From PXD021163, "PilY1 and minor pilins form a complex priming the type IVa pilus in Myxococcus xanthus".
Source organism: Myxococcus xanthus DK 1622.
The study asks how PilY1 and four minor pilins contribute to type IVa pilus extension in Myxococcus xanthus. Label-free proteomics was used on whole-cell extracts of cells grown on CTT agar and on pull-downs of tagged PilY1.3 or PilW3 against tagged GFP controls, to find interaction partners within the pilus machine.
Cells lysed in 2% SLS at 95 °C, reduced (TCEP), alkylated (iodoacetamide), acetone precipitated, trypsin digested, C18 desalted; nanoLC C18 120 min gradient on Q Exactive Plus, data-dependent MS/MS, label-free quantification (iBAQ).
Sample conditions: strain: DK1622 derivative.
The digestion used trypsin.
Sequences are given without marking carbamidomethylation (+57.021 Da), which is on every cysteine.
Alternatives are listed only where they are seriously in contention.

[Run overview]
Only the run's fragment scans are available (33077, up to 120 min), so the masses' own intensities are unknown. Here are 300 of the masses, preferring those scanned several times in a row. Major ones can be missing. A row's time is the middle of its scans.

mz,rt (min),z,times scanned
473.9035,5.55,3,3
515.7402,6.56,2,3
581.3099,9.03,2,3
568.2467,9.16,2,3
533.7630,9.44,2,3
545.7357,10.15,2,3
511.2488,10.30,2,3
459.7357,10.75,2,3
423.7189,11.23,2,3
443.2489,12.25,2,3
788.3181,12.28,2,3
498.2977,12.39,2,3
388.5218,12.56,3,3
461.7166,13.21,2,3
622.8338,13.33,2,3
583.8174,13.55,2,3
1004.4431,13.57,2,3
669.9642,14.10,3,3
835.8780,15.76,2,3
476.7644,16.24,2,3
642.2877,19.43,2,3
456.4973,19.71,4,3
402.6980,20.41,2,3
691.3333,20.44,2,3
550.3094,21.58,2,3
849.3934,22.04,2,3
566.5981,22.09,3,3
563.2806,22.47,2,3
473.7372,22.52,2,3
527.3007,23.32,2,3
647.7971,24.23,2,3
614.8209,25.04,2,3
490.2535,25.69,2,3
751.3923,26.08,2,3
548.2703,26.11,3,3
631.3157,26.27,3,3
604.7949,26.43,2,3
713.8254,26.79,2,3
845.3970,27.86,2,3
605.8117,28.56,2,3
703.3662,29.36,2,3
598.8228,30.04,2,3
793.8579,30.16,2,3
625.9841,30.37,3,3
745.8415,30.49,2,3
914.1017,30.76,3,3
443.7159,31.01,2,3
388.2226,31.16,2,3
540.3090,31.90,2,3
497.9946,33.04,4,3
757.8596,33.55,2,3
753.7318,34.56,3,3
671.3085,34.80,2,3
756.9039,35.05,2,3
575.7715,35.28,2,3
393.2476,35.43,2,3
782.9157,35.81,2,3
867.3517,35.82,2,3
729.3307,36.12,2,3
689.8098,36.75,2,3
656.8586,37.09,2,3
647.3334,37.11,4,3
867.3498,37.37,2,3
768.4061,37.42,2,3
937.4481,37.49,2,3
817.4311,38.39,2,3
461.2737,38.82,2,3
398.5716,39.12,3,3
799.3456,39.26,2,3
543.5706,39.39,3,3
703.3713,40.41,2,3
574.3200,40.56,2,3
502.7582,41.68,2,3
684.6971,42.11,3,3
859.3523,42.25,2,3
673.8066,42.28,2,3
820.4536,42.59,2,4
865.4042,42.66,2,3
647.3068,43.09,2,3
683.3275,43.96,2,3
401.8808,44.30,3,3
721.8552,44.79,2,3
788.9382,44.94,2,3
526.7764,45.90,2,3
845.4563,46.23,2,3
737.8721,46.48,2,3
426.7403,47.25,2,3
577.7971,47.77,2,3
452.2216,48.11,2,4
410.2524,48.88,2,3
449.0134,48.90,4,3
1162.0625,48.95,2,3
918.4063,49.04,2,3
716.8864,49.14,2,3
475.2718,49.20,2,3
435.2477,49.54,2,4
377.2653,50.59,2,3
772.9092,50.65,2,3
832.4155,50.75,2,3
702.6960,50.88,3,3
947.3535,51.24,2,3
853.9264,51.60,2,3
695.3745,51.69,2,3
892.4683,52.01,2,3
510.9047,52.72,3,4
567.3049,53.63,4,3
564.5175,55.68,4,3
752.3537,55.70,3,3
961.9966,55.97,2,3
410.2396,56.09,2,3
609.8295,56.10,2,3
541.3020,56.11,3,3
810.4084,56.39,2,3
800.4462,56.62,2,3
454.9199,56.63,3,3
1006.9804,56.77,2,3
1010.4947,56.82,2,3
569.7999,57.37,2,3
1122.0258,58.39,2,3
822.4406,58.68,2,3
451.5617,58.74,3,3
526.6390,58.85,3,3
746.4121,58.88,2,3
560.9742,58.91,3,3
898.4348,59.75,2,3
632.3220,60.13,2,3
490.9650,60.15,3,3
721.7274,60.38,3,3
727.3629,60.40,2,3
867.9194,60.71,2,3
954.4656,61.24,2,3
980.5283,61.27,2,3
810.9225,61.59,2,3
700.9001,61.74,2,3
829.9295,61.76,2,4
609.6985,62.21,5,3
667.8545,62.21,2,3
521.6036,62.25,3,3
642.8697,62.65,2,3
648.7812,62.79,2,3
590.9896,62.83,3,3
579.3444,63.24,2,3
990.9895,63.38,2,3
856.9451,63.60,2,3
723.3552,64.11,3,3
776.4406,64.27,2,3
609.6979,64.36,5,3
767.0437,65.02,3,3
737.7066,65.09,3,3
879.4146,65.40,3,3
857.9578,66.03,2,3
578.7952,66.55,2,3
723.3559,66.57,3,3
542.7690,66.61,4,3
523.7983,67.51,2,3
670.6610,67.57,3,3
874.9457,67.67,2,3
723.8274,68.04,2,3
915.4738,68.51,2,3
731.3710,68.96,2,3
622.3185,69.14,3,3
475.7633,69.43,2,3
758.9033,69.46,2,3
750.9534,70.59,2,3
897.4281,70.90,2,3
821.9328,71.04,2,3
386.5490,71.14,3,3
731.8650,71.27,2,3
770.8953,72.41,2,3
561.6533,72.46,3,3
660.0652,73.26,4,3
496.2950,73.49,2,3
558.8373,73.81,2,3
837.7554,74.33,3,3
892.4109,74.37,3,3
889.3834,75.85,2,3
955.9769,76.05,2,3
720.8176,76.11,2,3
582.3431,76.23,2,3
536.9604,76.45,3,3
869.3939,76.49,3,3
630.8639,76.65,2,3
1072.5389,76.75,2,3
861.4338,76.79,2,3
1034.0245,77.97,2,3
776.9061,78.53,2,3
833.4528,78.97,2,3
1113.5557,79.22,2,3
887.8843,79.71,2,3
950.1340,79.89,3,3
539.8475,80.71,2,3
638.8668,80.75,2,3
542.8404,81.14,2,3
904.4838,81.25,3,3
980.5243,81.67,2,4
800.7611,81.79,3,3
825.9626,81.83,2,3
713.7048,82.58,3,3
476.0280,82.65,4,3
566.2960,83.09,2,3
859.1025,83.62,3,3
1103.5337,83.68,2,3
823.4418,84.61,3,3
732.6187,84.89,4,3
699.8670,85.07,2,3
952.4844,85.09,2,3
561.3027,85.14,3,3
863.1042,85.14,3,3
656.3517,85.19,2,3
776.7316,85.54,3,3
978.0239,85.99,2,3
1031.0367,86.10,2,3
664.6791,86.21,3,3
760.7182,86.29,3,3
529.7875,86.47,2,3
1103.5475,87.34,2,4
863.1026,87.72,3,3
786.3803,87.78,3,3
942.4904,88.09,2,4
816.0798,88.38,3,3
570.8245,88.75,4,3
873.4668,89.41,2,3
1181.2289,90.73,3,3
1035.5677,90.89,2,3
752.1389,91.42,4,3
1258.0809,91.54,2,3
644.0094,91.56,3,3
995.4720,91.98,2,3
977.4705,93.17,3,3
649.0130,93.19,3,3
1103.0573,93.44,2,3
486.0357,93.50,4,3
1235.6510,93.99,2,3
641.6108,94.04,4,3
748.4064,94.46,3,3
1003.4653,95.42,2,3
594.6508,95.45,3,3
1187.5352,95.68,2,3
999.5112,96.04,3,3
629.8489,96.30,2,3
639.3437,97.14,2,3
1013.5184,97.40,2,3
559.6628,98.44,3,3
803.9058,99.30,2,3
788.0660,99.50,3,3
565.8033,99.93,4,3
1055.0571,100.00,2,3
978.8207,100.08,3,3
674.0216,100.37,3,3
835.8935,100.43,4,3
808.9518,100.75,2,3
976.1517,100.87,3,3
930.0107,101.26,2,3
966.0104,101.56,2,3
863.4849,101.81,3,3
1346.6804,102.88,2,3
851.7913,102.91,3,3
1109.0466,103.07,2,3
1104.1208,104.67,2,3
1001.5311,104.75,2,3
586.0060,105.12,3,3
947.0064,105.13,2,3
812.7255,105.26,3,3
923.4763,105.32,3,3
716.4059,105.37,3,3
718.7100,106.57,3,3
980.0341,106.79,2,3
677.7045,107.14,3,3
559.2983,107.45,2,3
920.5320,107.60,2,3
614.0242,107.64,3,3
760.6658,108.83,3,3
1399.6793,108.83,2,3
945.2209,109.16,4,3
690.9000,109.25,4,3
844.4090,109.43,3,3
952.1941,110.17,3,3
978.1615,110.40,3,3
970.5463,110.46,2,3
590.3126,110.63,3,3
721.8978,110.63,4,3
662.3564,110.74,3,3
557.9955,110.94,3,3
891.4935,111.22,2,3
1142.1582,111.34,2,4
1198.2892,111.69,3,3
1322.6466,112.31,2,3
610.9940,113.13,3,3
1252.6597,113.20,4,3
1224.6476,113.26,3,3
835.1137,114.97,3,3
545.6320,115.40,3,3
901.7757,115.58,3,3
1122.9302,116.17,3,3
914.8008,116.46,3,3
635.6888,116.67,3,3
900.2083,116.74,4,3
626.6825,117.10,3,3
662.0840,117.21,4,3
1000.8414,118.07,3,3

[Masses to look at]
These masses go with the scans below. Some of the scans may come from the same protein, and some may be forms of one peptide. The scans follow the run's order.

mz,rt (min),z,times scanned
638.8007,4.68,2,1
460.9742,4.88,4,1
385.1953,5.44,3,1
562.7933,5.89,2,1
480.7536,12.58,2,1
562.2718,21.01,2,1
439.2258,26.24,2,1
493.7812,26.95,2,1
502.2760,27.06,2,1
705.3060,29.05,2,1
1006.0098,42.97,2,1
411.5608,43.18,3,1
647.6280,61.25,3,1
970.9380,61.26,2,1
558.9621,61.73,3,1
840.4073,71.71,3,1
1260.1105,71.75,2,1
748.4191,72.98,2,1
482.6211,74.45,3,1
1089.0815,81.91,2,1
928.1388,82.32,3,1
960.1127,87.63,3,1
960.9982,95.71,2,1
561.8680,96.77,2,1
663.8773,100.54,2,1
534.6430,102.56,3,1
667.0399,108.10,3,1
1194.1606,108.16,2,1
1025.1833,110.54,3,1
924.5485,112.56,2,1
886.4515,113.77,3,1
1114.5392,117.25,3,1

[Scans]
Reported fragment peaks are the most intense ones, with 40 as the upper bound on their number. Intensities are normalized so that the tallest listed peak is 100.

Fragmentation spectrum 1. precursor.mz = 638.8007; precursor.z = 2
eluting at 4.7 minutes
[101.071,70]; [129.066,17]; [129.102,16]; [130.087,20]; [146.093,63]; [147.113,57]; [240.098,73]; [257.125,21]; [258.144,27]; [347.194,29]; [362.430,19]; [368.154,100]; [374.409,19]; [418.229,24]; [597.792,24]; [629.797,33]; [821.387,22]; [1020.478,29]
Labelled peaks: 147.113 = y1 | 347.194 = y3 | 418.229 = y4 | 821.387 = y7 | 1020.478 = y9 | 257.125 = b2 | 129.102 = y1-H2O | 130.087 = y1-NH3 | 258.144 = y2-H2O | 240.098 = b2-NH3 | 368.154 = b3-NH3 | 101.071 = a1 | 629.797 = p-H2O++
Best hit: QQQAQM[+15.9949]QAAEK, 99%

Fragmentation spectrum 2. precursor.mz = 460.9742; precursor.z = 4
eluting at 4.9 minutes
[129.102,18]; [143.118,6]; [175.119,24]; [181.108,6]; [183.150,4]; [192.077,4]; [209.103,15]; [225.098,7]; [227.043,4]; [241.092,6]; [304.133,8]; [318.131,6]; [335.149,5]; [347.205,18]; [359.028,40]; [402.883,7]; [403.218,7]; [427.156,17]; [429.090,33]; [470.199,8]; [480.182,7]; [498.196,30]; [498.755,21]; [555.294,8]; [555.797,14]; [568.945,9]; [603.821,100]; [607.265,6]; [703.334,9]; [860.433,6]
Labelled peaks: 175.119 = y1 | 347.205 = y3 | 703.334 = y7 | 498.755 = y9++ | 555.294 = y10++ | 603.821 = y11++ | 402.883 = y11+++ | 225.098 = b2 | 427.156 = b4 | 498.196 = b5 | 318.131 = b6++ | 480.182 = b5-H2O | 470.199 = a5 | 181.108 = internal-AH-CO | 209.103 = internal-AH | 403.218 = y11+++ isotope
Best hit: HSSDAHPLHRPGSDTAR, 99%

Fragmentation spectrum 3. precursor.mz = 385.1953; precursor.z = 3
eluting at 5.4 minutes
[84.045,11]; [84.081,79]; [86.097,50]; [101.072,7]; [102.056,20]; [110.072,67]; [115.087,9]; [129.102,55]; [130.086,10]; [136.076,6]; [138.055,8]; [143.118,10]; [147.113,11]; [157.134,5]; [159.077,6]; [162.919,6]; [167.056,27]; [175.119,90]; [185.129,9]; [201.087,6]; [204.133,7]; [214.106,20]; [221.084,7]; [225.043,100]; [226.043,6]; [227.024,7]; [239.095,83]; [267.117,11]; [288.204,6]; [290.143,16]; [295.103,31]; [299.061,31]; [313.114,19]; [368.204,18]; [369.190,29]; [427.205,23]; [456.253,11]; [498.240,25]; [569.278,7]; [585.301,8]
Labelled peaks: 175.119 = y1 | 290.143 = y2 | 427.205 = y3 | 214.106 = y3++ | 498.240 = y4 | 569.278 = y5 | 456.253 = b4 | 585.301 = b5 | 84.045 = E-H2O immonium | 86.097 = L/I immonium | 102.056 = E immonium | 110.072 = H immonium
Best hit: LRDAEAAHDR, 99%

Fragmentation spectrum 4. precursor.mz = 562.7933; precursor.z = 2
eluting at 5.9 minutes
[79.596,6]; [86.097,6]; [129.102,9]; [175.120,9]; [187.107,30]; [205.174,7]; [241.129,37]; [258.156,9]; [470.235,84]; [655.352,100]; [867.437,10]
Labelled peaks: 175.120 = y1 | 655.352 = y6 | 867.437 = y8 | 258.156 = b2 | 470.235 = b4 | 241.129 = b2-NH3
Best hit: TRPDPAPSQR, 90%

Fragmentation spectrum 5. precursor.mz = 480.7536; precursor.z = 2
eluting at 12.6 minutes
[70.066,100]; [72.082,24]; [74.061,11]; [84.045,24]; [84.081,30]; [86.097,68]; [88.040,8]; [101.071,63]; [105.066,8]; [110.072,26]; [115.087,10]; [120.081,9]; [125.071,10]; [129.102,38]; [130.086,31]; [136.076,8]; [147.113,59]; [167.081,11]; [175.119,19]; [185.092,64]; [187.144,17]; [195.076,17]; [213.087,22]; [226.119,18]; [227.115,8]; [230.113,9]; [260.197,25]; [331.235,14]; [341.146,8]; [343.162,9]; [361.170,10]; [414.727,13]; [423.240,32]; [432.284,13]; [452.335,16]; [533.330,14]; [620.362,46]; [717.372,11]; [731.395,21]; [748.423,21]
Labelled peaks: 147.113 = y1 | 260.197 = y2 | 331.235 = y3 | 432.284 = y4 | 533.330 = y5 | 620.362 = y6 | 748.423 = y7 | 423.240 = y8++ | 213.087 = b2 | 341.146 = b3 | 129.102 = y1-H2O | 130.086 = y1-NH3 | 731.395 = y7-NH3 | 414.727 = y8-NH3++ | 195.076 = b2-H2O | 88.040 = a1 | 185.092 = a2 | 226.119 = internal-PQ | 361.170 = internal-STTA | 70.066 = P immonium | 74.061 = T immonium | 84.045 = Q-NH3 immonium | 84.081 = K-NH3 immonium | 86.097 = L/I immonium | 101.071 = Q immonium
Best hit: DPQSTTALK, 99%

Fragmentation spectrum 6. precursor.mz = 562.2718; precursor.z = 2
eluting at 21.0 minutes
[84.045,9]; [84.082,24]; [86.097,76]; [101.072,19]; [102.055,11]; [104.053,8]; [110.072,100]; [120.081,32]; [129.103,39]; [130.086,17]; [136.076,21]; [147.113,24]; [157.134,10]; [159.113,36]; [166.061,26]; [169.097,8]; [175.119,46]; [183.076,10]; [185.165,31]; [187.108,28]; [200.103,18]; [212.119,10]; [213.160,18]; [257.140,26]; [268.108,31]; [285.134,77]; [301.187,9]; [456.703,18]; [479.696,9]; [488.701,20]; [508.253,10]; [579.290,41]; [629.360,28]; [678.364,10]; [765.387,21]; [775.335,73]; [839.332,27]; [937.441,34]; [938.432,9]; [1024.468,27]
Labelled peaks: 175.119 = y1 | 508.253 = y4 | 579.290 = y5 | 678.364 = y6 | 765.387 = y7 | 937.441 = y9 | 1024.468 = y10 | 187.108 = b2 | 169.097 = b2-H2O | 159.113 = a2 | 104.053 = M immonium
Best hit: VSGDSVATTMR, 99%

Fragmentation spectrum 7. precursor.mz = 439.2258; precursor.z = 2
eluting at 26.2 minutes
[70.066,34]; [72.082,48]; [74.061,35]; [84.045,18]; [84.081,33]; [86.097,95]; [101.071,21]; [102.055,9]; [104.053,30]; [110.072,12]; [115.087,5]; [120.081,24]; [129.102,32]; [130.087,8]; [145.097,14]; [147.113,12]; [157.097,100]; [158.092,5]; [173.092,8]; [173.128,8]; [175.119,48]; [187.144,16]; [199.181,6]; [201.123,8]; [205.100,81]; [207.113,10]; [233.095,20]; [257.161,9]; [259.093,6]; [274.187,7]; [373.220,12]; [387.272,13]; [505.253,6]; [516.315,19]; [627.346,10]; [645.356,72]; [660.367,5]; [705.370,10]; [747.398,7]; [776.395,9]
Labelled peaks: 175.119 = y1 | 274.187 = y2 | 387.272 = y3 | 516.315 = y4 | 645.356 = y5 | 776.395 = y6 | 233.095 = b2 | 158.092 = y1-NH3 | 257.161 = y2-NH3 | 627.346 = y5-H2O | 74.061 = a1 | 205.100 = a2 | 259.093 = internal-EE | 72.082 = V immonium | 84.045 = E-H2O immonium | 86.097 = L/I immonium | 102.055 = E immonium | 104.053 = M immonium
Best hit: TMEEIVR, 99%

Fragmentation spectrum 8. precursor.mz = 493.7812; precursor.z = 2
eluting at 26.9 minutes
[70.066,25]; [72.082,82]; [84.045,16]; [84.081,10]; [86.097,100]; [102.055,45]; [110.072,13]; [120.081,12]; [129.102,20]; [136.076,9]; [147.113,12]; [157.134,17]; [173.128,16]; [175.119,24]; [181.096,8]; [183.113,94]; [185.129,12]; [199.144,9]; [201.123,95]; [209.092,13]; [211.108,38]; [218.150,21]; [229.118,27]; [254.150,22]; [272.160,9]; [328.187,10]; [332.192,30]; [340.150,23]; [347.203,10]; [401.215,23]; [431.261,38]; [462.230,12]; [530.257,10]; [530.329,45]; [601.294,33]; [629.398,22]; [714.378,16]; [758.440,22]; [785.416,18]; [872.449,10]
Labelled peaks: 147.113 = y1 | 218.150 = y2 | 332.192 = y3 | 431.261 = y4 | 530.329 = y5 | 629.398 = y6 | 758.440 = y7 | 229.118 = b2 | 129.102 = y1-H2O | 211.108 = b2-H2O | 340.150 = b3-H2O | 102.055 = a1 | 201.123 = a2 | 199.144 = internal-VV | 328.187 = internal-VEV | 72.082 = V immonium | 84.045 = E-H2O immonium | 84.081 = K-NH3 immonium
Best hit: EVEVVVNAK, 99%

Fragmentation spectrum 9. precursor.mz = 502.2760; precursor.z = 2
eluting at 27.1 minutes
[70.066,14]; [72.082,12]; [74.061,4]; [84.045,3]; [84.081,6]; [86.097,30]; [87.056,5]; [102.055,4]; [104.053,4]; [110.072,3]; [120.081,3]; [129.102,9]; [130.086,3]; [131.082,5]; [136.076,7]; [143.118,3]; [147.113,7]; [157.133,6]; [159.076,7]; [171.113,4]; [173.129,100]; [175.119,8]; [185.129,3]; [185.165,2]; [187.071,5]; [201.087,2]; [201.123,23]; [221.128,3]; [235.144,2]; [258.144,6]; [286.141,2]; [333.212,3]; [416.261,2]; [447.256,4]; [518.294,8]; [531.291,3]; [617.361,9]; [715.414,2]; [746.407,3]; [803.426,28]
Labelled peaks: 147.113 = y1 | 333.212 = y3 | 447.256 = y4 | 518.294 = y5 | 617.361 = y6 | 746.407 = y7 | 803.426 = y8 | 201.123 = b2 | 258.144 = b3 | 129.102 = y1-H2O | 130.086 = y1-NH3 | 173.129 = a2 | 143.118 = internal-LG-CO | 159.076 = internal-GE-CO | 171.113 = internal-LG | 187.071 = internal-GE | 286.141 = internal-GEV | 72.082 = V immonium | 84.045 = E-H2O immonium | 84.081 = K-NH3 immonium | 86.097 = L/I immonium | 87.056 = N immonium | 102.055 = E immonium
Best hit: SLGEVANSVK, 99%

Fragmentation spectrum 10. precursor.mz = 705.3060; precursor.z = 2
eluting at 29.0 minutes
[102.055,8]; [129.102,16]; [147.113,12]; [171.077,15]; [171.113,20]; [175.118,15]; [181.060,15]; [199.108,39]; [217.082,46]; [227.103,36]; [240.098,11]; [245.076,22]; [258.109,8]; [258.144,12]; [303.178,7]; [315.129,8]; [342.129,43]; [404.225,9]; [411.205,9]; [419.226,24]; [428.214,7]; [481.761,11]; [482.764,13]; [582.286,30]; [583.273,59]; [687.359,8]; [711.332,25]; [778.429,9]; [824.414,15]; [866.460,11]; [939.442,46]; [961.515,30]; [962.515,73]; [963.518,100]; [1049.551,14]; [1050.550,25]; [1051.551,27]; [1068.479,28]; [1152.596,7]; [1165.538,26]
Labelled peaks: 147.113 = y1 | 419.226 = y5 | 582.286 = y6 | 711.332 = y7 | 824.414 = y8 | 939.442 = y9 | 1068.479 = y10 | 1165.538 = y11 | 583.273 = y11++ | 245.076 = b2 | 342.129 = b3 | 129.102 = y1-H2O | 217.082 = a2 | 199.108 = internal-EP-CO | 227.103 = internal-EP | 102.055 = E immonium
Best hit: DEPEDLEYGGSAK, 99%

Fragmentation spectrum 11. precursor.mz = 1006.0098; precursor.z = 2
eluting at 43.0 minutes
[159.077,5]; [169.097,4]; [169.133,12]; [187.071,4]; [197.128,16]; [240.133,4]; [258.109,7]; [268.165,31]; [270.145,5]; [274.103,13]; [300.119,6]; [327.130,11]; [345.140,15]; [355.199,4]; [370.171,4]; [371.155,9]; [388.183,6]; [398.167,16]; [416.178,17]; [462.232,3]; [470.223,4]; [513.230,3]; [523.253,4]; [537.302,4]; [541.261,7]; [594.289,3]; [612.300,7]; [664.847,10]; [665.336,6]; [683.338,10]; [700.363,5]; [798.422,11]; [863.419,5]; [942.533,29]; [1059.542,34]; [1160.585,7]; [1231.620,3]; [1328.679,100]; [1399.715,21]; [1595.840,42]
Labelled peaks: 462.232 = y4 | 863.419 = y8 | 1059.542 = y10 | 1160.585 = y11 | 1231.620 = y12 | 1328.679 = y13 | 664.847 = y13++ | 1399.715 = y14 | 700.363 = y14++ | 1595.840 = y16 | 798.422 = y16++ | 159.077 = b2 | 274.103 = b3 | 345.140 = b4 | 416.178 = b5 | 513.230 = b6 | 612.300 = b7 | 683.338 = b8 | 327.130 = b4-H2O | 398.167 = b5-H2O | 594.289 = b7-H2O | 388.183 = a5 | 169.097 = internal-AP | 169.133 = internal-PV-CO | 187.071 = internal-AD | 197.128 = internal-PV | 240.133 = internal-AAP | 258.109 = internal-ADA | 268.165 = internal-APV | 270.145 = internal-PAT | 537.302 = internal-PVAPAT
Best hit: SADAAPVAPATPVSSVQSAER, 99%

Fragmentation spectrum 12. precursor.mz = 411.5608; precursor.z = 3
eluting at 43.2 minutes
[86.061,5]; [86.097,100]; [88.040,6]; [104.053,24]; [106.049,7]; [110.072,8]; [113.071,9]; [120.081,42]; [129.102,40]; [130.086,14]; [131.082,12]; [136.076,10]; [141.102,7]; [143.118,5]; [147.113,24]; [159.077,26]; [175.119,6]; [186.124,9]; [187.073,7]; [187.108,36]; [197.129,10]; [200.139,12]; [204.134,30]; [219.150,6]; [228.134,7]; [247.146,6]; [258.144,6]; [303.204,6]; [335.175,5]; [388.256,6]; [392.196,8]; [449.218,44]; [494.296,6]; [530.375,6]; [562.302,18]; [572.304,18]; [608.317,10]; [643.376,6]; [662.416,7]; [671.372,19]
Labelled peaks: 147.113 = y1 | 204.134 = y2 | 335.175 = y3 | 392.196 = y4 | 449.218 = y5 | 562.302 = y6 | 186.124 = b2 | 258.144 = b5++ | 572.304 = b6 | 671.372 = b7 | 129.102 = y1-H2O | 130.086 = y1-NH3 | 187.108 = y2-NH3 | 643.376 = a7 | 159.077 = internal-GE-CO | 187.073 = internal-GE | 228.134 = internal-LGG | 86.097 = L/I immonium | 104.053 = M immonium
Best hit: KGELSGVLGGMGK, 99%

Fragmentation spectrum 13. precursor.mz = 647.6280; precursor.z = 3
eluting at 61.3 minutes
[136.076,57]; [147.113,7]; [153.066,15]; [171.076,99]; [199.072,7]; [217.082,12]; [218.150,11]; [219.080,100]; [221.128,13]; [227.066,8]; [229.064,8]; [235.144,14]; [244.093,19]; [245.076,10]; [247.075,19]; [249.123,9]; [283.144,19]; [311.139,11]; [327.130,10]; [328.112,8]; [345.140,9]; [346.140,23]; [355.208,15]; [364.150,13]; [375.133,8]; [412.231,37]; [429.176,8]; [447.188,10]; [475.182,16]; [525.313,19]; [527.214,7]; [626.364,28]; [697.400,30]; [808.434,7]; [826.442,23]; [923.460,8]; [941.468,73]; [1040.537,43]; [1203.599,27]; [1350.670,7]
Labelled peaks: 147.113 = y1 | 218.150 = y2 | 355.208 = y3 | 412.231 = y4 | 525.313 = y5 | 626.364 = y6 | 697.400 = y7 | 826.442 = y8 | 941.468 = y9 | 1040.537 = y10 | 1203.599 = y11 | 1350.670 = y12 | 247.075 = b2 | 375.133 = b3 | 808.434 = y8-H2O | 923.460 = y9-H2O | 229.064 = b2-H2O | 219.080 = a2 | 199.072 = internal-DT-H2O | 217.082 = internal-DT | 221.128 = internal-TF-CO | 227.066 = internal-DE-H2O | 244.093 = internal-QD | 245.076 = internal-DE | 249.123 = internal-TF | 283.144 = internal-FY-CO | 311.139 = internal-FY | 327.130 = internal-QDT-H2O | 345.140 = internal-QDT | 346.140 = internal-DTF-H2O | 364.150 = internal-DTF | 527.214 = internal-DTFY | 136.076 = Y immonium
Best hit: DMQDTFYVDEATLGHAK, 99%

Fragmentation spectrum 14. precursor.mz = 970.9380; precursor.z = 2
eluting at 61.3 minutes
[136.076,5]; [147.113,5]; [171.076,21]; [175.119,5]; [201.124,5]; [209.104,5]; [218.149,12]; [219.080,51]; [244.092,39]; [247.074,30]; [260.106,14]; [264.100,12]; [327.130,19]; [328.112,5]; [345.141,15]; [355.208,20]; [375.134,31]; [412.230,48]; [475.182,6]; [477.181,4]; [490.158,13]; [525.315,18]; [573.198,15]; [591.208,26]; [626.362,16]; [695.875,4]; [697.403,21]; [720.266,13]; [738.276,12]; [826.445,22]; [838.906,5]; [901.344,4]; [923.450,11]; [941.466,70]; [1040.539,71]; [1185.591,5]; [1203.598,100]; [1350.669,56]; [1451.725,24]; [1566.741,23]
Same neutral mass as scan 13, in a different charge state and at about the same time. The peaks in common include scan 13's y5, y6, y7, y8, y9, y10, y11 and y12.
Labelled peaks: 147.113 = y1 | 218.149 = y2 | 355.208 = y3 | 412.230 = y4 | 525.315 = y5 | 626.362 = y6 | 697.403 = y7 | 826.445 = y8 | 941.466 = y9 | 1040.539 = y10 | 1203.598 = y11 | 1350.669 = y12 | 1451.725 = y13 | 1566.741 = y14 | 247.074 = b2 | 375.134 = b3 | 490.158 = b4 | 591.208 = b5 | 738.276 = b6 | 901.344 = b7 | 201.124 = y2-NH3 | 923.450 = y9-H2O | 1185.591 = y11-H2O | 838.906 = y15-H2O++ | 573.198 = b5-H2O | 720.266 = b6-H2O | 219.080 = a2 | 209.104 = internal-HA | 244.092 = internal-QD | 260.106 = internal-MQ | 327.130 = internal-QDT-H2O | 345.141 = internal-QDT | 136.076 = Y immonium
Best hit: DMQDTFYVDEATLGHAK, 99%

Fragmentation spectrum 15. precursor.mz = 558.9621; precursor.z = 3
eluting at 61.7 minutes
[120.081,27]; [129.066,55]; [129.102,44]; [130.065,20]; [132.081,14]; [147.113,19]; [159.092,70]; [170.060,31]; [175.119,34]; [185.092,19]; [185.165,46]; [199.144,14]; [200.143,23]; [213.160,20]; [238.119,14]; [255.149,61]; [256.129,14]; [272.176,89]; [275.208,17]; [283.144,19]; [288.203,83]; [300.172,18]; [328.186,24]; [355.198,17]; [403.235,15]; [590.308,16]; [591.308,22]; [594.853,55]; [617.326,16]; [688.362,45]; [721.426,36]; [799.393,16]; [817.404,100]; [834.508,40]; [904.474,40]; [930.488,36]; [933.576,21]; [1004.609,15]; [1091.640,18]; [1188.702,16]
Labelled peaks: 147.113 = y1 | 275.208 = y2 | 721.426 = y6 | 834.508 = y7 | 933.576 = y8 | 1004.609 = y9 | 1091.640 = y10 | 1188.702 = y11 | 594.853 = y11++ | 129.066 = b2 | 129.102 = y1-H2O | 238.119 = internal-PSA-H2O | 256.129 = internal-PSA | 355.198 = internal-PSAV | 120.081 = F immonium
Best hit: GAEGGDPSAVIFEAVKK, 99%
Likely also present: WLEAVDDLR, charge 2, m/z 558.79; its peaks: 175.119 = y1 | 288.203 = y2 | 300.172 = b2 | 617.326 = y5 | 688.362 = y6 | 817.404 = y7 | 930.488 = y8

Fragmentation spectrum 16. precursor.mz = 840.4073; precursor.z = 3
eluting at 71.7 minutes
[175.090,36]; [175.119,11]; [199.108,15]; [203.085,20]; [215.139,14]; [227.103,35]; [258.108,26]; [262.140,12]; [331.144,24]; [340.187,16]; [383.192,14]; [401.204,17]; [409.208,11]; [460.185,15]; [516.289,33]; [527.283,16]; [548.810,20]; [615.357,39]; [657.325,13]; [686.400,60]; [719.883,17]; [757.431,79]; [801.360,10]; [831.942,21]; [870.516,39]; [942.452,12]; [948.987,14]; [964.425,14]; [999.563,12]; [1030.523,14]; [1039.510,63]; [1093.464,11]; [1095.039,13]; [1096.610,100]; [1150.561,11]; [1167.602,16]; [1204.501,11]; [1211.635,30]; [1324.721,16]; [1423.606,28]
Labelled peaks: 175.119 = y1 | 516.289 = y4 | 615.357 = y5 | 686.400 = y6 | 757.431 = y7 | 870.516 = y8 | 999.563 = y9 | 1096.610 = y10 | 548.810 = y10++ | 1211.635 = y11 | 1324.721 = y12 | 948.987 = y17++ | 1030.523 = y18++ | 1095.039 = y19++ | 203.085 = b2 | 331.144 = b3 | 460.185 = b4 | 1423.606 = b12 | 1150.561 = y20-NH3++ | 175.090 = a2 | 199.108 = internal-PE-CO | 227.103 = internal-PE | 258.108 = internal-QE | 340.187 = internal-PEL
Best hit: AMQEYDEAEKLDPELAAVNLNR, 99%

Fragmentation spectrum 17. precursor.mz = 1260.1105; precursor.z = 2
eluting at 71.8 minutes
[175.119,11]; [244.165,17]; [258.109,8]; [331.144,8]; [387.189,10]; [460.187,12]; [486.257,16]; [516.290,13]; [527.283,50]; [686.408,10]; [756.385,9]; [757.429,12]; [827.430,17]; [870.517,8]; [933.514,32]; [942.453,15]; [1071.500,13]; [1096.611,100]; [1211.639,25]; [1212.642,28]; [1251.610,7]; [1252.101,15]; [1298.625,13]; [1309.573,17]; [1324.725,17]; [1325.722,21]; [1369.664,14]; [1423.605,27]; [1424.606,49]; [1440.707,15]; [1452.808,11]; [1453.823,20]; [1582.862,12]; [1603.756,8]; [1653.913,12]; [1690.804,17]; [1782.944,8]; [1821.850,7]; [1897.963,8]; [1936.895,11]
The same neutral mass as scan 16, at another charge and at about the same time. The peaks in common include that scan's b12, y1, y4, y7, y8, y10, y11 and y12.
Labelled peaks: 175.119 = y1 | 516.290 = y4 | 757.429 = y7 | 870.517 = y8 | 1096.611 = y10 | 1211.639 = y11 | 1324.725 = y12 | 1452.808 = y13 | 331.144 = b3 | 460.187 = b4 | 1423.605 = b12 | 486.257 = internal-EKLD | 1212.642 = y11 isotope | 1325.722 = y12 isotope
Best hit: AMQEYDEAEKLDPELAAVNLNR, 99%

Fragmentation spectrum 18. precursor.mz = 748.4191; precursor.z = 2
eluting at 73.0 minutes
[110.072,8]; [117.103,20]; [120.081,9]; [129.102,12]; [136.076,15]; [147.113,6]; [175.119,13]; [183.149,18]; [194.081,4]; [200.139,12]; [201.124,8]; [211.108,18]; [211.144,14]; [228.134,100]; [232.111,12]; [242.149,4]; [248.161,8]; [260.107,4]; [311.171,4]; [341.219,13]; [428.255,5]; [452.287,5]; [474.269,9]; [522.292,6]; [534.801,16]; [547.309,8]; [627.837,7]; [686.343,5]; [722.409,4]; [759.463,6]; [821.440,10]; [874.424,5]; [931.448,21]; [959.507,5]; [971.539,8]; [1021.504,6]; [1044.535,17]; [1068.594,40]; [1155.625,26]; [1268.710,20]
Labelled peaks: 147.113 = y1 | 248.161 = y2 | 547.309 = y5 | 759.463 = y7 | 971.539 = y9 | 1068.594 = y10 | 534.801 = y10++ | 1155.625 = y11 | 1268.710 = y12 | 228.134 = b2 | 341.219 = b3 | 428.255 = b4 | 129.102 = y1-H2O | 211.108 = b2-NH3 | 200.139 = a2 | 201.124 = internal-IS | 242.149 = internal-QI | 522.292 = internal-PPDLV
Best hit: VQISPPDLVLADTK, 99%

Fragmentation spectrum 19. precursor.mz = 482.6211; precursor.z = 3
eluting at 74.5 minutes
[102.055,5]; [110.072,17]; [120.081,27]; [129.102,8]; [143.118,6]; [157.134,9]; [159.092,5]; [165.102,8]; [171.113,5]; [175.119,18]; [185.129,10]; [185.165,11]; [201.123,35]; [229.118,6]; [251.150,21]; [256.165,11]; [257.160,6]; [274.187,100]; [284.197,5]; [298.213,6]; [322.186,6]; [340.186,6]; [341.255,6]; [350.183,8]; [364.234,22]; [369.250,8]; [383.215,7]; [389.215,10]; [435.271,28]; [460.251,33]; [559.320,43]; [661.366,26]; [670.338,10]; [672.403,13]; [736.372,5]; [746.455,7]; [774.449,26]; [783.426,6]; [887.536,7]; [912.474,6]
Labelled peaks: 175.119 = y1 | 274.187 = y2 | 389.215 = y3 | 460.251 = y4 | 559.320 = y5 | 672.403 = y6 | 251.150 = b2 | 364.234 = b3 | 435.271 = b4 | 661.366 = b6 | 774.449 = b7 | 887.536 = b8 | 257.160 = y2-NH3 | 746.455 = a7 | 143.118 = internal-VA-CO | 157.134 = internal-LA-CO | 171.113 = internal-VA | 185.129 = internal-LA | 284.197 = internal-LVA | 322.186 = internal-HLA | 340.186 = internal-PEL | 102.055 = E immonium | 110.072 = H immonium
Best hit: IHLAPELLVADVR, 99%
Likely also present: DLFCELTWHAR, charge 3, m/z 483.23; its peaks: 229.118 = b2 | 383.215 = y3 | 670.338 = y5 | 783.426 = y6 | 912.474 = y7

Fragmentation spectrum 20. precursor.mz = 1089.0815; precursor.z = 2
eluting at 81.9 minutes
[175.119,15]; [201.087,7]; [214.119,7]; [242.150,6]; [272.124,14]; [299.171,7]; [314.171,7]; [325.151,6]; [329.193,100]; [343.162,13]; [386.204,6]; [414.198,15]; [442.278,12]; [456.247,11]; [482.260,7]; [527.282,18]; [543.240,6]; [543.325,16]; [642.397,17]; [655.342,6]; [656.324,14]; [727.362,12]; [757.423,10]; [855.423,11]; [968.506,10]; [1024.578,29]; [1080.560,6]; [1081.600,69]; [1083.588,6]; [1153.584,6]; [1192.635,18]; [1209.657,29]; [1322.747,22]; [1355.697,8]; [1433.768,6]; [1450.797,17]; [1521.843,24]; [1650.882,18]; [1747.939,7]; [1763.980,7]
Labelled peaks: 175.119 = y1 | 329.193 = y3 | 442.278 = y4 | 543.325 = y5 | 642.397 = y6 | 757.423 = y7 | 1024.578 = y10 | 1081.600 = y11 | 1209.657 = y12 | 1322.747 = y13 | 1450.797 = y14 | 1521.843 = y15 | 1650.882 = y16 | 1763.980 = y17 | 201.087 = b2 | 272.124 = b3 | 343.162 = b4 | 414.198 = b5 | 527.282 = b6 | 656.324 = b7 | 727.362 = b8 | 855.423 = b9 | 968.506 = b10 | 1153.584 = b12 | 1192.635 = y12-NH3 | 1433.768 = y14-NH3 | 325.151 = b4-H2O | 386.204 = a5 | 1080.560 = p-NH3++ | 214.119 = internal-AAA | 242.150 = internal-QL | 299.171 = internal-LQG | 314.171 = internal-ALE | 482.260 = internal-PGLDV
Best hit: AEAAALEAQLQGPGLDVTLPGR, 99%

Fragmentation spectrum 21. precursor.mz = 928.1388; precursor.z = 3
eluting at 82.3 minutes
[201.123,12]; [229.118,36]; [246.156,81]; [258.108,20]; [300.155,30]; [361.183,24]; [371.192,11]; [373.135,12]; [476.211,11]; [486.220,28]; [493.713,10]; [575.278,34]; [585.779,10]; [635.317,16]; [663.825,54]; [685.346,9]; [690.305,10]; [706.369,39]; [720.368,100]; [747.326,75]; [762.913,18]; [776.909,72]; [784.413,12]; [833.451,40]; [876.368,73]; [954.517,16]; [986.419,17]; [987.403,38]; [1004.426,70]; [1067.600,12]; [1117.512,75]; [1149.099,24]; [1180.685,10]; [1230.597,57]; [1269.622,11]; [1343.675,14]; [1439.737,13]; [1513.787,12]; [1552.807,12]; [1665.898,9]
Labelled peaks: 246.156 = y2 | 361.183 = y3 | 476.211 = y4 | 575.278 = y5 | 690.305 = y6 | 747.326 = y7 | 876.368 = y8 | 1004.426 = y9 | 1117.512 = y10 | 1230.597 = y11 | 1343.675 = y12 | 1513.787 = y14 | 1149.099 = y21++ | 229.118 = b2 | 300.155 = b3 | 371.192 = b4 | 486.220 = b5 | 585.779 = b11++ | 1269.622 = b12 | 635.317 = b12++ | 663.825 = b13++ | 1439.737 = b14 | 720.368 = b14++ | 1552.807 = b15 | 776.909 = b15++ | 1665.898 = b16 | 833.451 = b16++ | 986.419 = y9-H2O | 987.403 = y9-NH3 | 493.713 = y9-H2O++ | 201.123 = a2 | 258.108 = internal-QE | 373.135 = internal-DAAD | 685.346 = internal-PELHHA
Best hit: LDAADPELHHAVGLILLQEGDVDDAR, 99%

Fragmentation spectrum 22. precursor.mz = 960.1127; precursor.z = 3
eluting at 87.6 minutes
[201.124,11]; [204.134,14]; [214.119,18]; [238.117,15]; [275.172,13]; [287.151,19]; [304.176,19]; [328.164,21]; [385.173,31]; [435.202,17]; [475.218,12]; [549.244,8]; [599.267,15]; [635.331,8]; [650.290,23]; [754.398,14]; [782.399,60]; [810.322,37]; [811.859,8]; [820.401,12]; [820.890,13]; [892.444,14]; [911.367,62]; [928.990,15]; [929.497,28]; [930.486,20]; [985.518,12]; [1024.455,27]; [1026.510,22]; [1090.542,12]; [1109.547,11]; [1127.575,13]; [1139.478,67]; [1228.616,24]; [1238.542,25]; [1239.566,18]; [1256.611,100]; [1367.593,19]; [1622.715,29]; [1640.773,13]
Labelled peaks: 204.134 = y2 | 275.172 = y3 | 435.202 = y4 | 549.244 = y5 | 650.290 = y6 | 810.322 = y7 | 911.367 = y8 | 1024.455 = y9 | 1139.478 = y10 | 1238.542 = y11 | 1367.593 = y12 | 1622.715 = y15 | 811.859 = y15++ | 304.176 = b2 | 635.331 = b5 | 782.399 = b6 | 1026.510 = b8 | 1127.575 = b9 | 1256.611 = b10 | 1640.773 = b14 | 820.890 = b14++ | 287.151 = b2-NH3 | 1109.547 = b9-H2O | 754.398 = a6 | 1228.616 = a10 | 385.173 = internal-EPSA | 475.218 = internal-PFTE | 599.267 = internal-PSAEVD
Best hit: FRPSFFPFTEPSAEVDITCTNCAGK, 99%

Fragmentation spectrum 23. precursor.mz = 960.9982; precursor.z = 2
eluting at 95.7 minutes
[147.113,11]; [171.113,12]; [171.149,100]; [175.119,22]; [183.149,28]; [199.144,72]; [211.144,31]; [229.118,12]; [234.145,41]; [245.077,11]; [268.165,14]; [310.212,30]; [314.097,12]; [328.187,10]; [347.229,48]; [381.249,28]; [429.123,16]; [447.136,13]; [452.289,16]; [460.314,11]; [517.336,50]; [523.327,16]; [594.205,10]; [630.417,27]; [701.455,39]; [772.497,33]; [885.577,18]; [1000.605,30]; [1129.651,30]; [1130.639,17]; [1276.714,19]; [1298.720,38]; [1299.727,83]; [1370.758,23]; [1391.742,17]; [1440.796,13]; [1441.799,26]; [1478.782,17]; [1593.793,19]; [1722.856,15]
Labelled peaks: 147.113 = y1 | 234.145 = y2 | 347.229 = y3 | 460.314 = y4 | 517.336 = y5 | 630.417 = y6 | 701.455 = y7 | 772.497 = y8 | 885.577 = y9 | 1000.605 = y10 | 1129.651 = y11 | 1276.714 = y12 | 1391.742 = y13 | 1478.782 = y14 | 1593.793 = y15 | 1722.856 = y16 | 199.144 = b2 | 328.187 = b3 | 171.149 = a2 | 229.118 = internal-VE | 245.077 = internal-ED | 447.136 = internal-EDSD
Best hit: VVEDSDFEDLAALGIISK, 99%
Likely also present: AVPIVAAPNMSVGVNLVIR, charge 2, m/z 960.56; its peaks: 171.113 = b2 | 175.119 = y1 | 268.165 = b3 | 381.249 = b4 | 1298.720 = y12 | 1440.796 = y14

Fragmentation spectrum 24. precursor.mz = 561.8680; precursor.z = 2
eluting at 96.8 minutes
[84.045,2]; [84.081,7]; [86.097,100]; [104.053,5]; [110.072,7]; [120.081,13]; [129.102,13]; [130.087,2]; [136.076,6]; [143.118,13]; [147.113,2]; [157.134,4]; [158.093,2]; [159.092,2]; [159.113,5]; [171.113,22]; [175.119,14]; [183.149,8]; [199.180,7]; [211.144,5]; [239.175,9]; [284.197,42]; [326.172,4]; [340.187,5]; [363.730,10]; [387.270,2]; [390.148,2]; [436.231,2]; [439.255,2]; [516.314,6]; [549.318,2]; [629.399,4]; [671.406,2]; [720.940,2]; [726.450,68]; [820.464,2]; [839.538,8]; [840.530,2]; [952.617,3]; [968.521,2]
Labelled peaks: 175.119 = y1 | 387.270 = y3 | 516.314 = y4 | 629.399 = y5 | 726.450 = y6 | 363.730 = y6++ | 839.538 = y7 | 952.617 = y8 | 171.113 = b2 | 284.197 = b3 | 158.093 = y1-NH3 | 143.118 = a2 | 183.149 = internal-LP-CO | 211.144 = internal-LP | 340.187 = internal-PIE | 439.255 = internal-PIEV | 84.045 = E-H2O immonium | 86.097 = L/I immonium
Best hit: GLLLPIEVIR, 99%

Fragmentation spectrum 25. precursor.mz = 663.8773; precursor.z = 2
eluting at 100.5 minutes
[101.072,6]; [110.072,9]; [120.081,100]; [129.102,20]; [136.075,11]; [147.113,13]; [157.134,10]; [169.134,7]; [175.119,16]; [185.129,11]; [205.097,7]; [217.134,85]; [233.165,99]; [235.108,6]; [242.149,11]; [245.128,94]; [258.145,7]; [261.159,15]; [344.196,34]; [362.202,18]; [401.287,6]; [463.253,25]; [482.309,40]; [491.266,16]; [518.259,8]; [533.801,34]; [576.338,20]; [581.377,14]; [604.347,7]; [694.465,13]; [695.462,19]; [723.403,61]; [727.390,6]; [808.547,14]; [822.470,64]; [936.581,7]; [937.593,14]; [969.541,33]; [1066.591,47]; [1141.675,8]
Labelled peaks: 147.113 = y1 | 362.202 = y3 | 463.253 = y4 | 576.338 = y5 | 723.403 = y6 | 822.470 = y7 | 969.541 = y8 | 1066.591 = y9 | 533.801 = y9++ | 261.159 = b2 | 604.347 = b5 | 129.102 = y1-H2O | 258.145 = y2-NH3 | 344.196 = y3-H2O | 233.165 = a2 | 217.134 = internal-PF-CO | 245.128 = internal-PF | 491.266 = internal-PFVF | 101.072 = Q immonium | 120.081 = F immonium
Best hit: FIPFVFLTSQK, 99%
Likely also present: LAGFEILVPPLR, charge 2, m/z 662.90; its peaks: 175.119 = y1 | 185.129 = b2 | 242.149 = b3 | 482.309 = y4 | 518.259 = b5 | 581.377 = y5 | 694.465 = y6 | 936.581 = y8

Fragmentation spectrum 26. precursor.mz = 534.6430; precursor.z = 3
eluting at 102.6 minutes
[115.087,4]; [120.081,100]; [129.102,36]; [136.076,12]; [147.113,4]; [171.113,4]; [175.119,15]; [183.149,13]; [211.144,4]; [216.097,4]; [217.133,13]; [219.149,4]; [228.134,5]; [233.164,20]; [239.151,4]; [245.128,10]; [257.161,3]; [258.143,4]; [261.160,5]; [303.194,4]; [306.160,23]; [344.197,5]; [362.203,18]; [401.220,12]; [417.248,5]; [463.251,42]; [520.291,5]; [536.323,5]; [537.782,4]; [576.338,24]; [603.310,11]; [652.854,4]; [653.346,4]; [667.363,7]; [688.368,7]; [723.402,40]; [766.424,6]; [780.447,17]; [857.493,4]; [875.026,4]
Compared with scan 25, the neutral mass is about 275.17 Da heavier. Recurring here: that scan's y1, y3, y4, y5 and y6. Moved by the same mass: that scan's b2 to 536.323 (b4 here).
Labelled peaks: 147.113 = y1 | 362.203 = y3 | 463.251 = y4 | 576.338 = y5 | 723.402 = y6 | 536.323 = b4 | 780.447 = b6 | 129.102 = y1-H2O | 257.161 = y2-H2O | 258.143 = y2-NH3 | 344.197 = y3-H2O | 183.149 = internal-IP-CO | 211.144 = internal-IP | 216.097 = internal-SQ | 217.133 = internal-PF-CO | 233.164 = internal-FI-CO | 245.128 = internal-PF | 261.160 = internal-FI | 120.081 = F immonium
Best hit: FKFIPFVFLTSQK, 99%

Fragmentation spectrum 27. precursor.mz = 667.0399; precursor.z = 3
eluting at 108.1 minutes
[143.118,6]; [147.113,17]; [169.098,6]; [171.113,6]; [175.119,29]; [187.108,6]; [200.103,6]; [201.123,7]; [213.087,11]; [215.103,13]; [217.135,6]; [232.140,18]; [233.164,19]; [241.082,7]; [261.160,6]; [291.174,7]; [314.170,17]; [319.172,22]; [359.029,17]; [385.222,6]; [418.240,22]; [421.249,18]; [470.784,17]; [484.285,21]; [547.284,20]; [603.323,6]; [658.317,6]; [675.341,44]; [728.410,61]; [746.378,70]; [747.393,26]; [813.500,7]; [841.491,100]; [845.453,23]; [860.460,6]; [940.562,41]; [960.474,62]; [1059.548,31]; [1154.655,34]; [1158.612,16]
Labelled peaks: 175.119 = y1 | 232.140 = y2 | 319.172 = y3 | 418.240 = y4 | 547.284 = y5 | 675.341 = y6 | 746.378 = y7 | 845.453 = y8 | 960.474 = y9 | 1059.548 = y10 | 1158.612 = y11 | 385.222 = b3 | 484.285 = b4 | 291.174 = b5++ | 728.410 = b6 | 841.491 = b7 | 421.249 = b7++ | 940.562 = b8 | 470.784 = b8++ | 1154.655 = b10 | 658.317 = y6-NH3 | 813.500 = a7 | 143.118 = internal-VA-CO | 169.098 = internal-VS-H2O | 171.113 = internal-VA | 187.108 = internal-VS | 200.103 = internal-AQ | 215.103 = internal-DV | 233.164 = internal-FL-CO | 261.160 = internal-FL | 314.170 = internal-VVD
Best hit: RLDVPFLVVDVAQEVSGR, 99%

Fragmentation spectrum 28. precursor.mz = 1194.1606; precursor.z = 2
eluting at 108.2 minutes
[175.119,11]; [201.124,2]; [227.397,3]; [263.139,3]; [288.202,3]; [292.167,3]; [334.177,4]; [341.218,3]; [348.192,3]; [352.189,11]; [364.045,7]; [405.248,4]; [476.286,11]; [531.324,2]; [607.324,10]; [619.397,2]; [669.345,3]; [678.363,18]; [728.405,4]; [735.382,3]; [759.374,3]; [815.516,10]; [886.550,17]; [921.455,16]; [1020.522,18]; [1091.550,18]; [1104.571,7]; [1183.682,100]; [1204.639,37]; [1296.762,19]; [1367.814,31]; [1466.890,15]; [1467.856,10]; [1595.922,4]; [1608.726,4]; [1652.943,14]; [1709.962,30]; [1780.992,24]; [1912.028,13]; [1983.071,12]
Labelled peaks: 175.119 = y1 | 288.202 = y2 | 619.397 = y5 | 815.516 = y7 | 886.550 = y8 | 1183.682 = y11 | 1296.762 = y12 | 1367.814 = y13 | 1466.890 = y14 | 1595.922 = y15 | 1652.943 = y16 | 1709.962 = y17 | 1780.992 = y18 | 1912.028 = y19 | 1983.071 = y20 | 292.167 = b2 | 405.248 = b3 | 476.286 = b4 | 607.324 = b5 | 678.363 = b6 | 735.382 = b7 | 921.455 = b9 | 1020.522 = b10 | 1091.550 = b11 | 1204.639 = b12 | 348.192 = internal-YIA
Best hit: KYIAMAGGEVALPAEAPVFALLR, 99%

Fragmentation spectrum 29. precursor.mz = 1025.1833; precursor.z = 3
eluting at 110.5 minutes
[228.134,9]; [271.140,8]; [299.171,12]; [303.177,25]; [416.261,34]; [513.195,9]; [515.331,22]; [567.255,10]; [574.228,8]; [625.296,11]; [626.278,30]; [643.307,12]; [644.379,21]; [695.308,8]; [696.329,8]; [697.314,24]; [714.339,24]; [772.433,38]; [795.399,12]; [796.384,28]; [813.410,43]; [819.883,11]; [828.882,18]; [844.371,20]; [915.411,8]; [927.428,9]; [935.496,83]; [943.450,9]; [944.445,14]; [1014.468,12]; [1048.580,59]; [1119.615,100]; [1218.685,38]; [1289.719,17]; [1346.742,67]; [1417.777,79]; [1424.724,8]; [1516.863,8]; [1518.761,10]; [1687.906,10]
Labelled peaks: 303.177 = y2 | 416.261 = y3 | 515.331 = y4 | 644.379 = y5 | 772.433 = y6 | 935.496 = y7 | 1048.580 = y8 | 1119.615 = y9 | 1218.685 = y10 | 1289.719 = y11 | 1346.742 = y12 | 1417.777 = y13 | 1516.863 = y14 | 1687.906 = y16 | 643.307 = b6 | 714.339 = b7 | 813.410 = b8 | 944.445 = b9 | 513.195 = b5-NH3 | 625.296 = b6-H2O | 626.278 = b6-NH3 | 696.329 = b7-H2O | 697.314 = b7-NH3 | 795.399 = b8-H2O | 796.384 = b8-NH3 | 927.428 = b9-NH3 | 228.134 = internal-NL | 271.140 = internal-GNV | 299.171 = internal-NLA
Best hit: QASENLAVMEQNAGNVAGAVALYQEVLQR, 99%

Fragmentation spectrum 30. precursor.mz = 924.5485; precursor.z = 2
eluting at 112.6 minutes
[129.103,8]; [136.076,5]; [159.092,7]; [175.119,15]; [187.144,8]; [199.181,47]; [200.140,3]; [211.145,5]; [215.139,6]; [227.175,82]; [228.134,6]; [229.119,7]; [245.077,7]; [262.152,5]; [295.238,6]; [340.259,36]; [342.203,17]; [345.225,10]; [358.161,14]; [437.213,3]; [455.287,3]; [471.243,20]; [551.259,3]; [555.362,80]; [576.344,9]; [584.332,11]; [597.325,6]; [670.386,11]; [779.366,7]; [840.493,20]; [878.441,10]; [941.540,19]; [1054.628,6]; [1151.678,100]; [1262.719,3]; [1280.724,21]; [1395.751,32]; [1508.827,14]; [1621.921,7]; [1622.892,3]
Labelled peaks: 175.119 = y1 | 345.225 = y3 | 555.362 = y5 | 670.386 = y6 | 840.493 = y8 | 941.540 = y9 | 1054.628 = y10 | 1151.678 = y11 | 576.344 = y11++ | 1280.724 = y12 | 1395.751 = y13 | 1508.827 = y14 | 1621.921 = y15 | 227.175 = b2 | 340.259 = b3 | 1262.719 = y12-H2O | 199.181 = a2 | 187.144 = internal-LT-CO | 211.145 = internal-PL | 215.139 = internal-LT | 229.119 = internal-LD | 245.077 = internal-DE | 342.203 = internal-LLD | 358.161 = internal-LDE | 455.287 = internal-ILLD | 471.243 = internal-LLDE | 597.325 = internal-PLTGLD
Best hit: LILLDEPLTGLDPIGIR, 99%

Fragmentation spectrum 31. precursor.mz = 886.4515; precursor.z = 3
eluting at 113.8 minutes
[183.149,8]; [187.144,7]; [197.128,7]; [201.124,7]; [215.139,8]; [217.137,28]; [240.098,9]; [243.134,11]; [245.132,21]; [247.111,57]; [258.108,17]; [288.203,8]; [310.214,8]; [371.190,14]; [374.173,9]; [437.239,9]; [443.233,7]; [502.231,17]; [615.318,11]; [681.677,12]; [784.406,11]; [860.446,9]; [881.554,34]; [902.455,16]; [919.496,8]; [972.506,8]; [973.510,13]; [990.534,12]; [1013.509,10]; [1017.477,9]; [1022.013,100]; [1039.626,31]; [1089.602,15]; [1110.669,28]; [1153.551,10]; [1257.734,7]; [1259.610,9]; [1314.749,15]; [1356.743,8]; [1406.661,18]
Labelled peaks: 902.455 = y7 | 1017.477 = y8 | 1259.610 = y10 | 1406.661 = y11 | 1022.013 = y17++ | 245.132 = b2 | 374.173 = b3 | 502.231 = b4 | 615.318 = b5 | 1013.509 = y17-NH3++ | 217.137 = a2 | 371.190 = internal-LEQ | 437.239 = internal-PPLE
Best hit: MLEQLPPLETVFEIDYHQLADR, 90%
Likely also present: LTLEGFAGTPAAVAALLR, charge 2, m/z 886.01; its peaks: 215.139 = b2 | 288.203 = y2 | 881.554 = y9 | 1039.626 = y11 | 1110.669 = y12 | 1257.734 = y13 | 1314.749 = y14

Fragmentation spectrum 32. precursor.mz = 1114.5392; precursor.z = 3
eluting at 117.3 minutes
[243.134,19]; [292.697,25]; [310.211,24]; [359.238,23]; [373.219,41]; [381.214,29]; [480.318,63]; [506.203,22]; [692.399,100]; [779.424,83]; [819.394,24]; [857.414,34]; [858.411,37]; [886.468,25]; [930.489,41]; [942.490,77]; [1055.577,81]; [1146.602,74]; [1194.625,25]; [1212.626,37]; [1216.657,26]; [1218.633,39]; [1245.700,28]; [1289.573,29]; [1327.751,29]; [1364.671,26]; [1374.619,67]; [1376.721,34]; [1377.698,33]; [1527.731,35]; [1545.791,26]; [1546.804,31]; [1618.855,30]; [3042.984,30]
Labelled peaks: 381.214 = y3 | 692.399 = y6 | 779.424 = y7 | 942.490 = y8 | 1055.577 = y9 | 1218.633 = y10 | 1376.721 = y12 | 1618.855 = y14 | 1364.671 = y26++
Best hit: AGWGQNFGSTGGGTFLGQLEGTYLYSPTLSFK, 90%

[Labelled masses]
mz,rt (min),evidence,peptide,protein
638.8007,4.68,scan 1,QQQAQM[+15.9949]QAAEK,aglT
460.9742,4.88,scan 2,HSSDAHPLHRPGSDTAR,mobB/FdhD
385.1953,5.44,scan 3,LRDAEAAHDR,ftsY
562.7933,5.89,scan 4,TRPDPAPSQR,Glyoxalase (Q1DA78)
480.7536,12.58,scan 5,DPQSTTALK,aglT
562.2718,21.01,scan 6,VSGDSVATTMR,mobB/FdhD
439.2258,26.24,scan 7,TMEEIVR,pheS
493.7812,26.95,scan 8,EVEVVVNAK,aglT
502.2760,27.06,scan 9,SLGEVANSVK,pheS
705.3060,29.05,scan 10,DEPEDLEYGGSAK,Glyoxalase (Q1DA78)
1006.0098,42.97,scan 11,SADAAPVAPATPVSSVQSAER,Response regulator (Q1DAP4)
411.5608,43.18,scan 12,KGELSGVLGGMGK,pheS
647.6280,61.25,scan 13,DMQDTFYVDEATLGHAK,pheS
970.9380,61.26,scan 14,DMQDTFYVDEATLGHAK,pheS
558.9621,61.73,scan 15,GAEGGDPSAVIFEAVKK,ftsY
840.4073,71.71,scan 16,AMQEYDEAEKLDPELAAVNLNR,aglT
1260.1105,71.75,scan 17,AMQEYDEAEKLDPELAAVNLNR,aglT
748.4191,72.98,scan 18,VQISPPDLVLADTK,Response regulator (Q1DAP4)
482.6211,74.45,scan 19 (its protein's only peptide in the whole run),IHLAPELLVADVR,"Oxidoreductase, molybdopterin-binding (Q1DE11) (rests on one peptide)"
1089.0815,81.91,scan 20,AEAAALEAQLQGPGLDVTLPGR,pheS
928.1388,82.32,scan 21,LDAADPELHHAVGLILLQEGDVDDAR,aglT
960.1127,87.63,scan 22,FRPSFFPFTEPSAEVDITCTNCAGK,pheS
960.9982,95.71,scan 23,VVEDSDFEDLAALGIISK,Response regulator (Q1DAP4)
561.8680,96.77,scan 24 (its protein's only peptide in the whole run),GLLLPIEVIR,Uncharacterized protein (Q1DCR7) (rests on one peptide)
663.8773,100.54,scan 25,FIPFVFLTSQK,Response regulator (Q1DAP4)
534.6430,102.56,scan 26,FKFIPFVFLTSQK,Response regulator (Q1DAP4)
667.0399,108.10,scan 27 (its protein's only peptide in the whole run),RLDVPFLVVDVAQEVSGR,ATP-grasp domain-containing protein (Q1CZV0) (rests on one peptide)
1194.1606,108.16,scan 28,KYIAMAGGEVALPAEAPVFALLR,aglT
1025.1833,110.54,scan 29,QASENLAVMEQNAGNVAGAVALYQEVLQR,aglT
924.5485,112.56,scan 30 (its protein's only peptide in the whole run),LILLDEPLTGLDPIGIR,"ABC transporter, ATP-binding protein (Q1D361) (rests on one peptide)"
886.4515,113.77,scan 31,MLEQLPPLETVFEIDYHQLADR,Response regulator (Q1DAP4)
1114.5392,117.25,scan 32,AGWGQNFGSTGGGTFLGQLEGTYLYSPTLSFK,Uncharacterized protein (Q1DB13)

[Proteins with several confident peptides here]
- Scans 1, 5, 8, 16, 17, 21, 28 and 29: 7 peptides of Adventurous gliding motility protein AglT (aglT, Q1D2U6). These scans cover residues 129-157, 192-200, 225-250, 317-338, 358-389 and 408-418 of its 478 residues.
- Scans 2 and 6: 2 peptides of Sulfur carrier protein FdhD (mobB/FdhD, Q1CVQ3). These scans cover residues 40-56 and 214-224 of its 466 residues.
- Scans 3 and 15: 2 peptides of Signal recognition particle receptor FtsY (ftsY, Q1D0F1). These scans cover residues 52-61 and 323-339 of its 463 residues.
- Scans 4 and 10: 2 peptides of Glyoxalase (MXAN_2224, Q1DA78). These scans cover residues 150-162 and 263-272 of its 280 residues.
- Scans 7, 9, 12, 13, 14, 20 and 22: 6 peptides of Phenylalanine--tRNA ligase alpha subunit (pheS, Q1D6E0). These scans cover residues 36-48, 56-65, 79-100, 113-119, 154-170 and 255-279 of its 349 residues.
- Scans 11, 18, 23, 25, 26 and 31: 6 peptides of Response regulator (MXAN_2050, Q1DAP4). These scans cover residues 43-56, 75-87, 240-261, 285-302 and 655-675 of its 927 residues.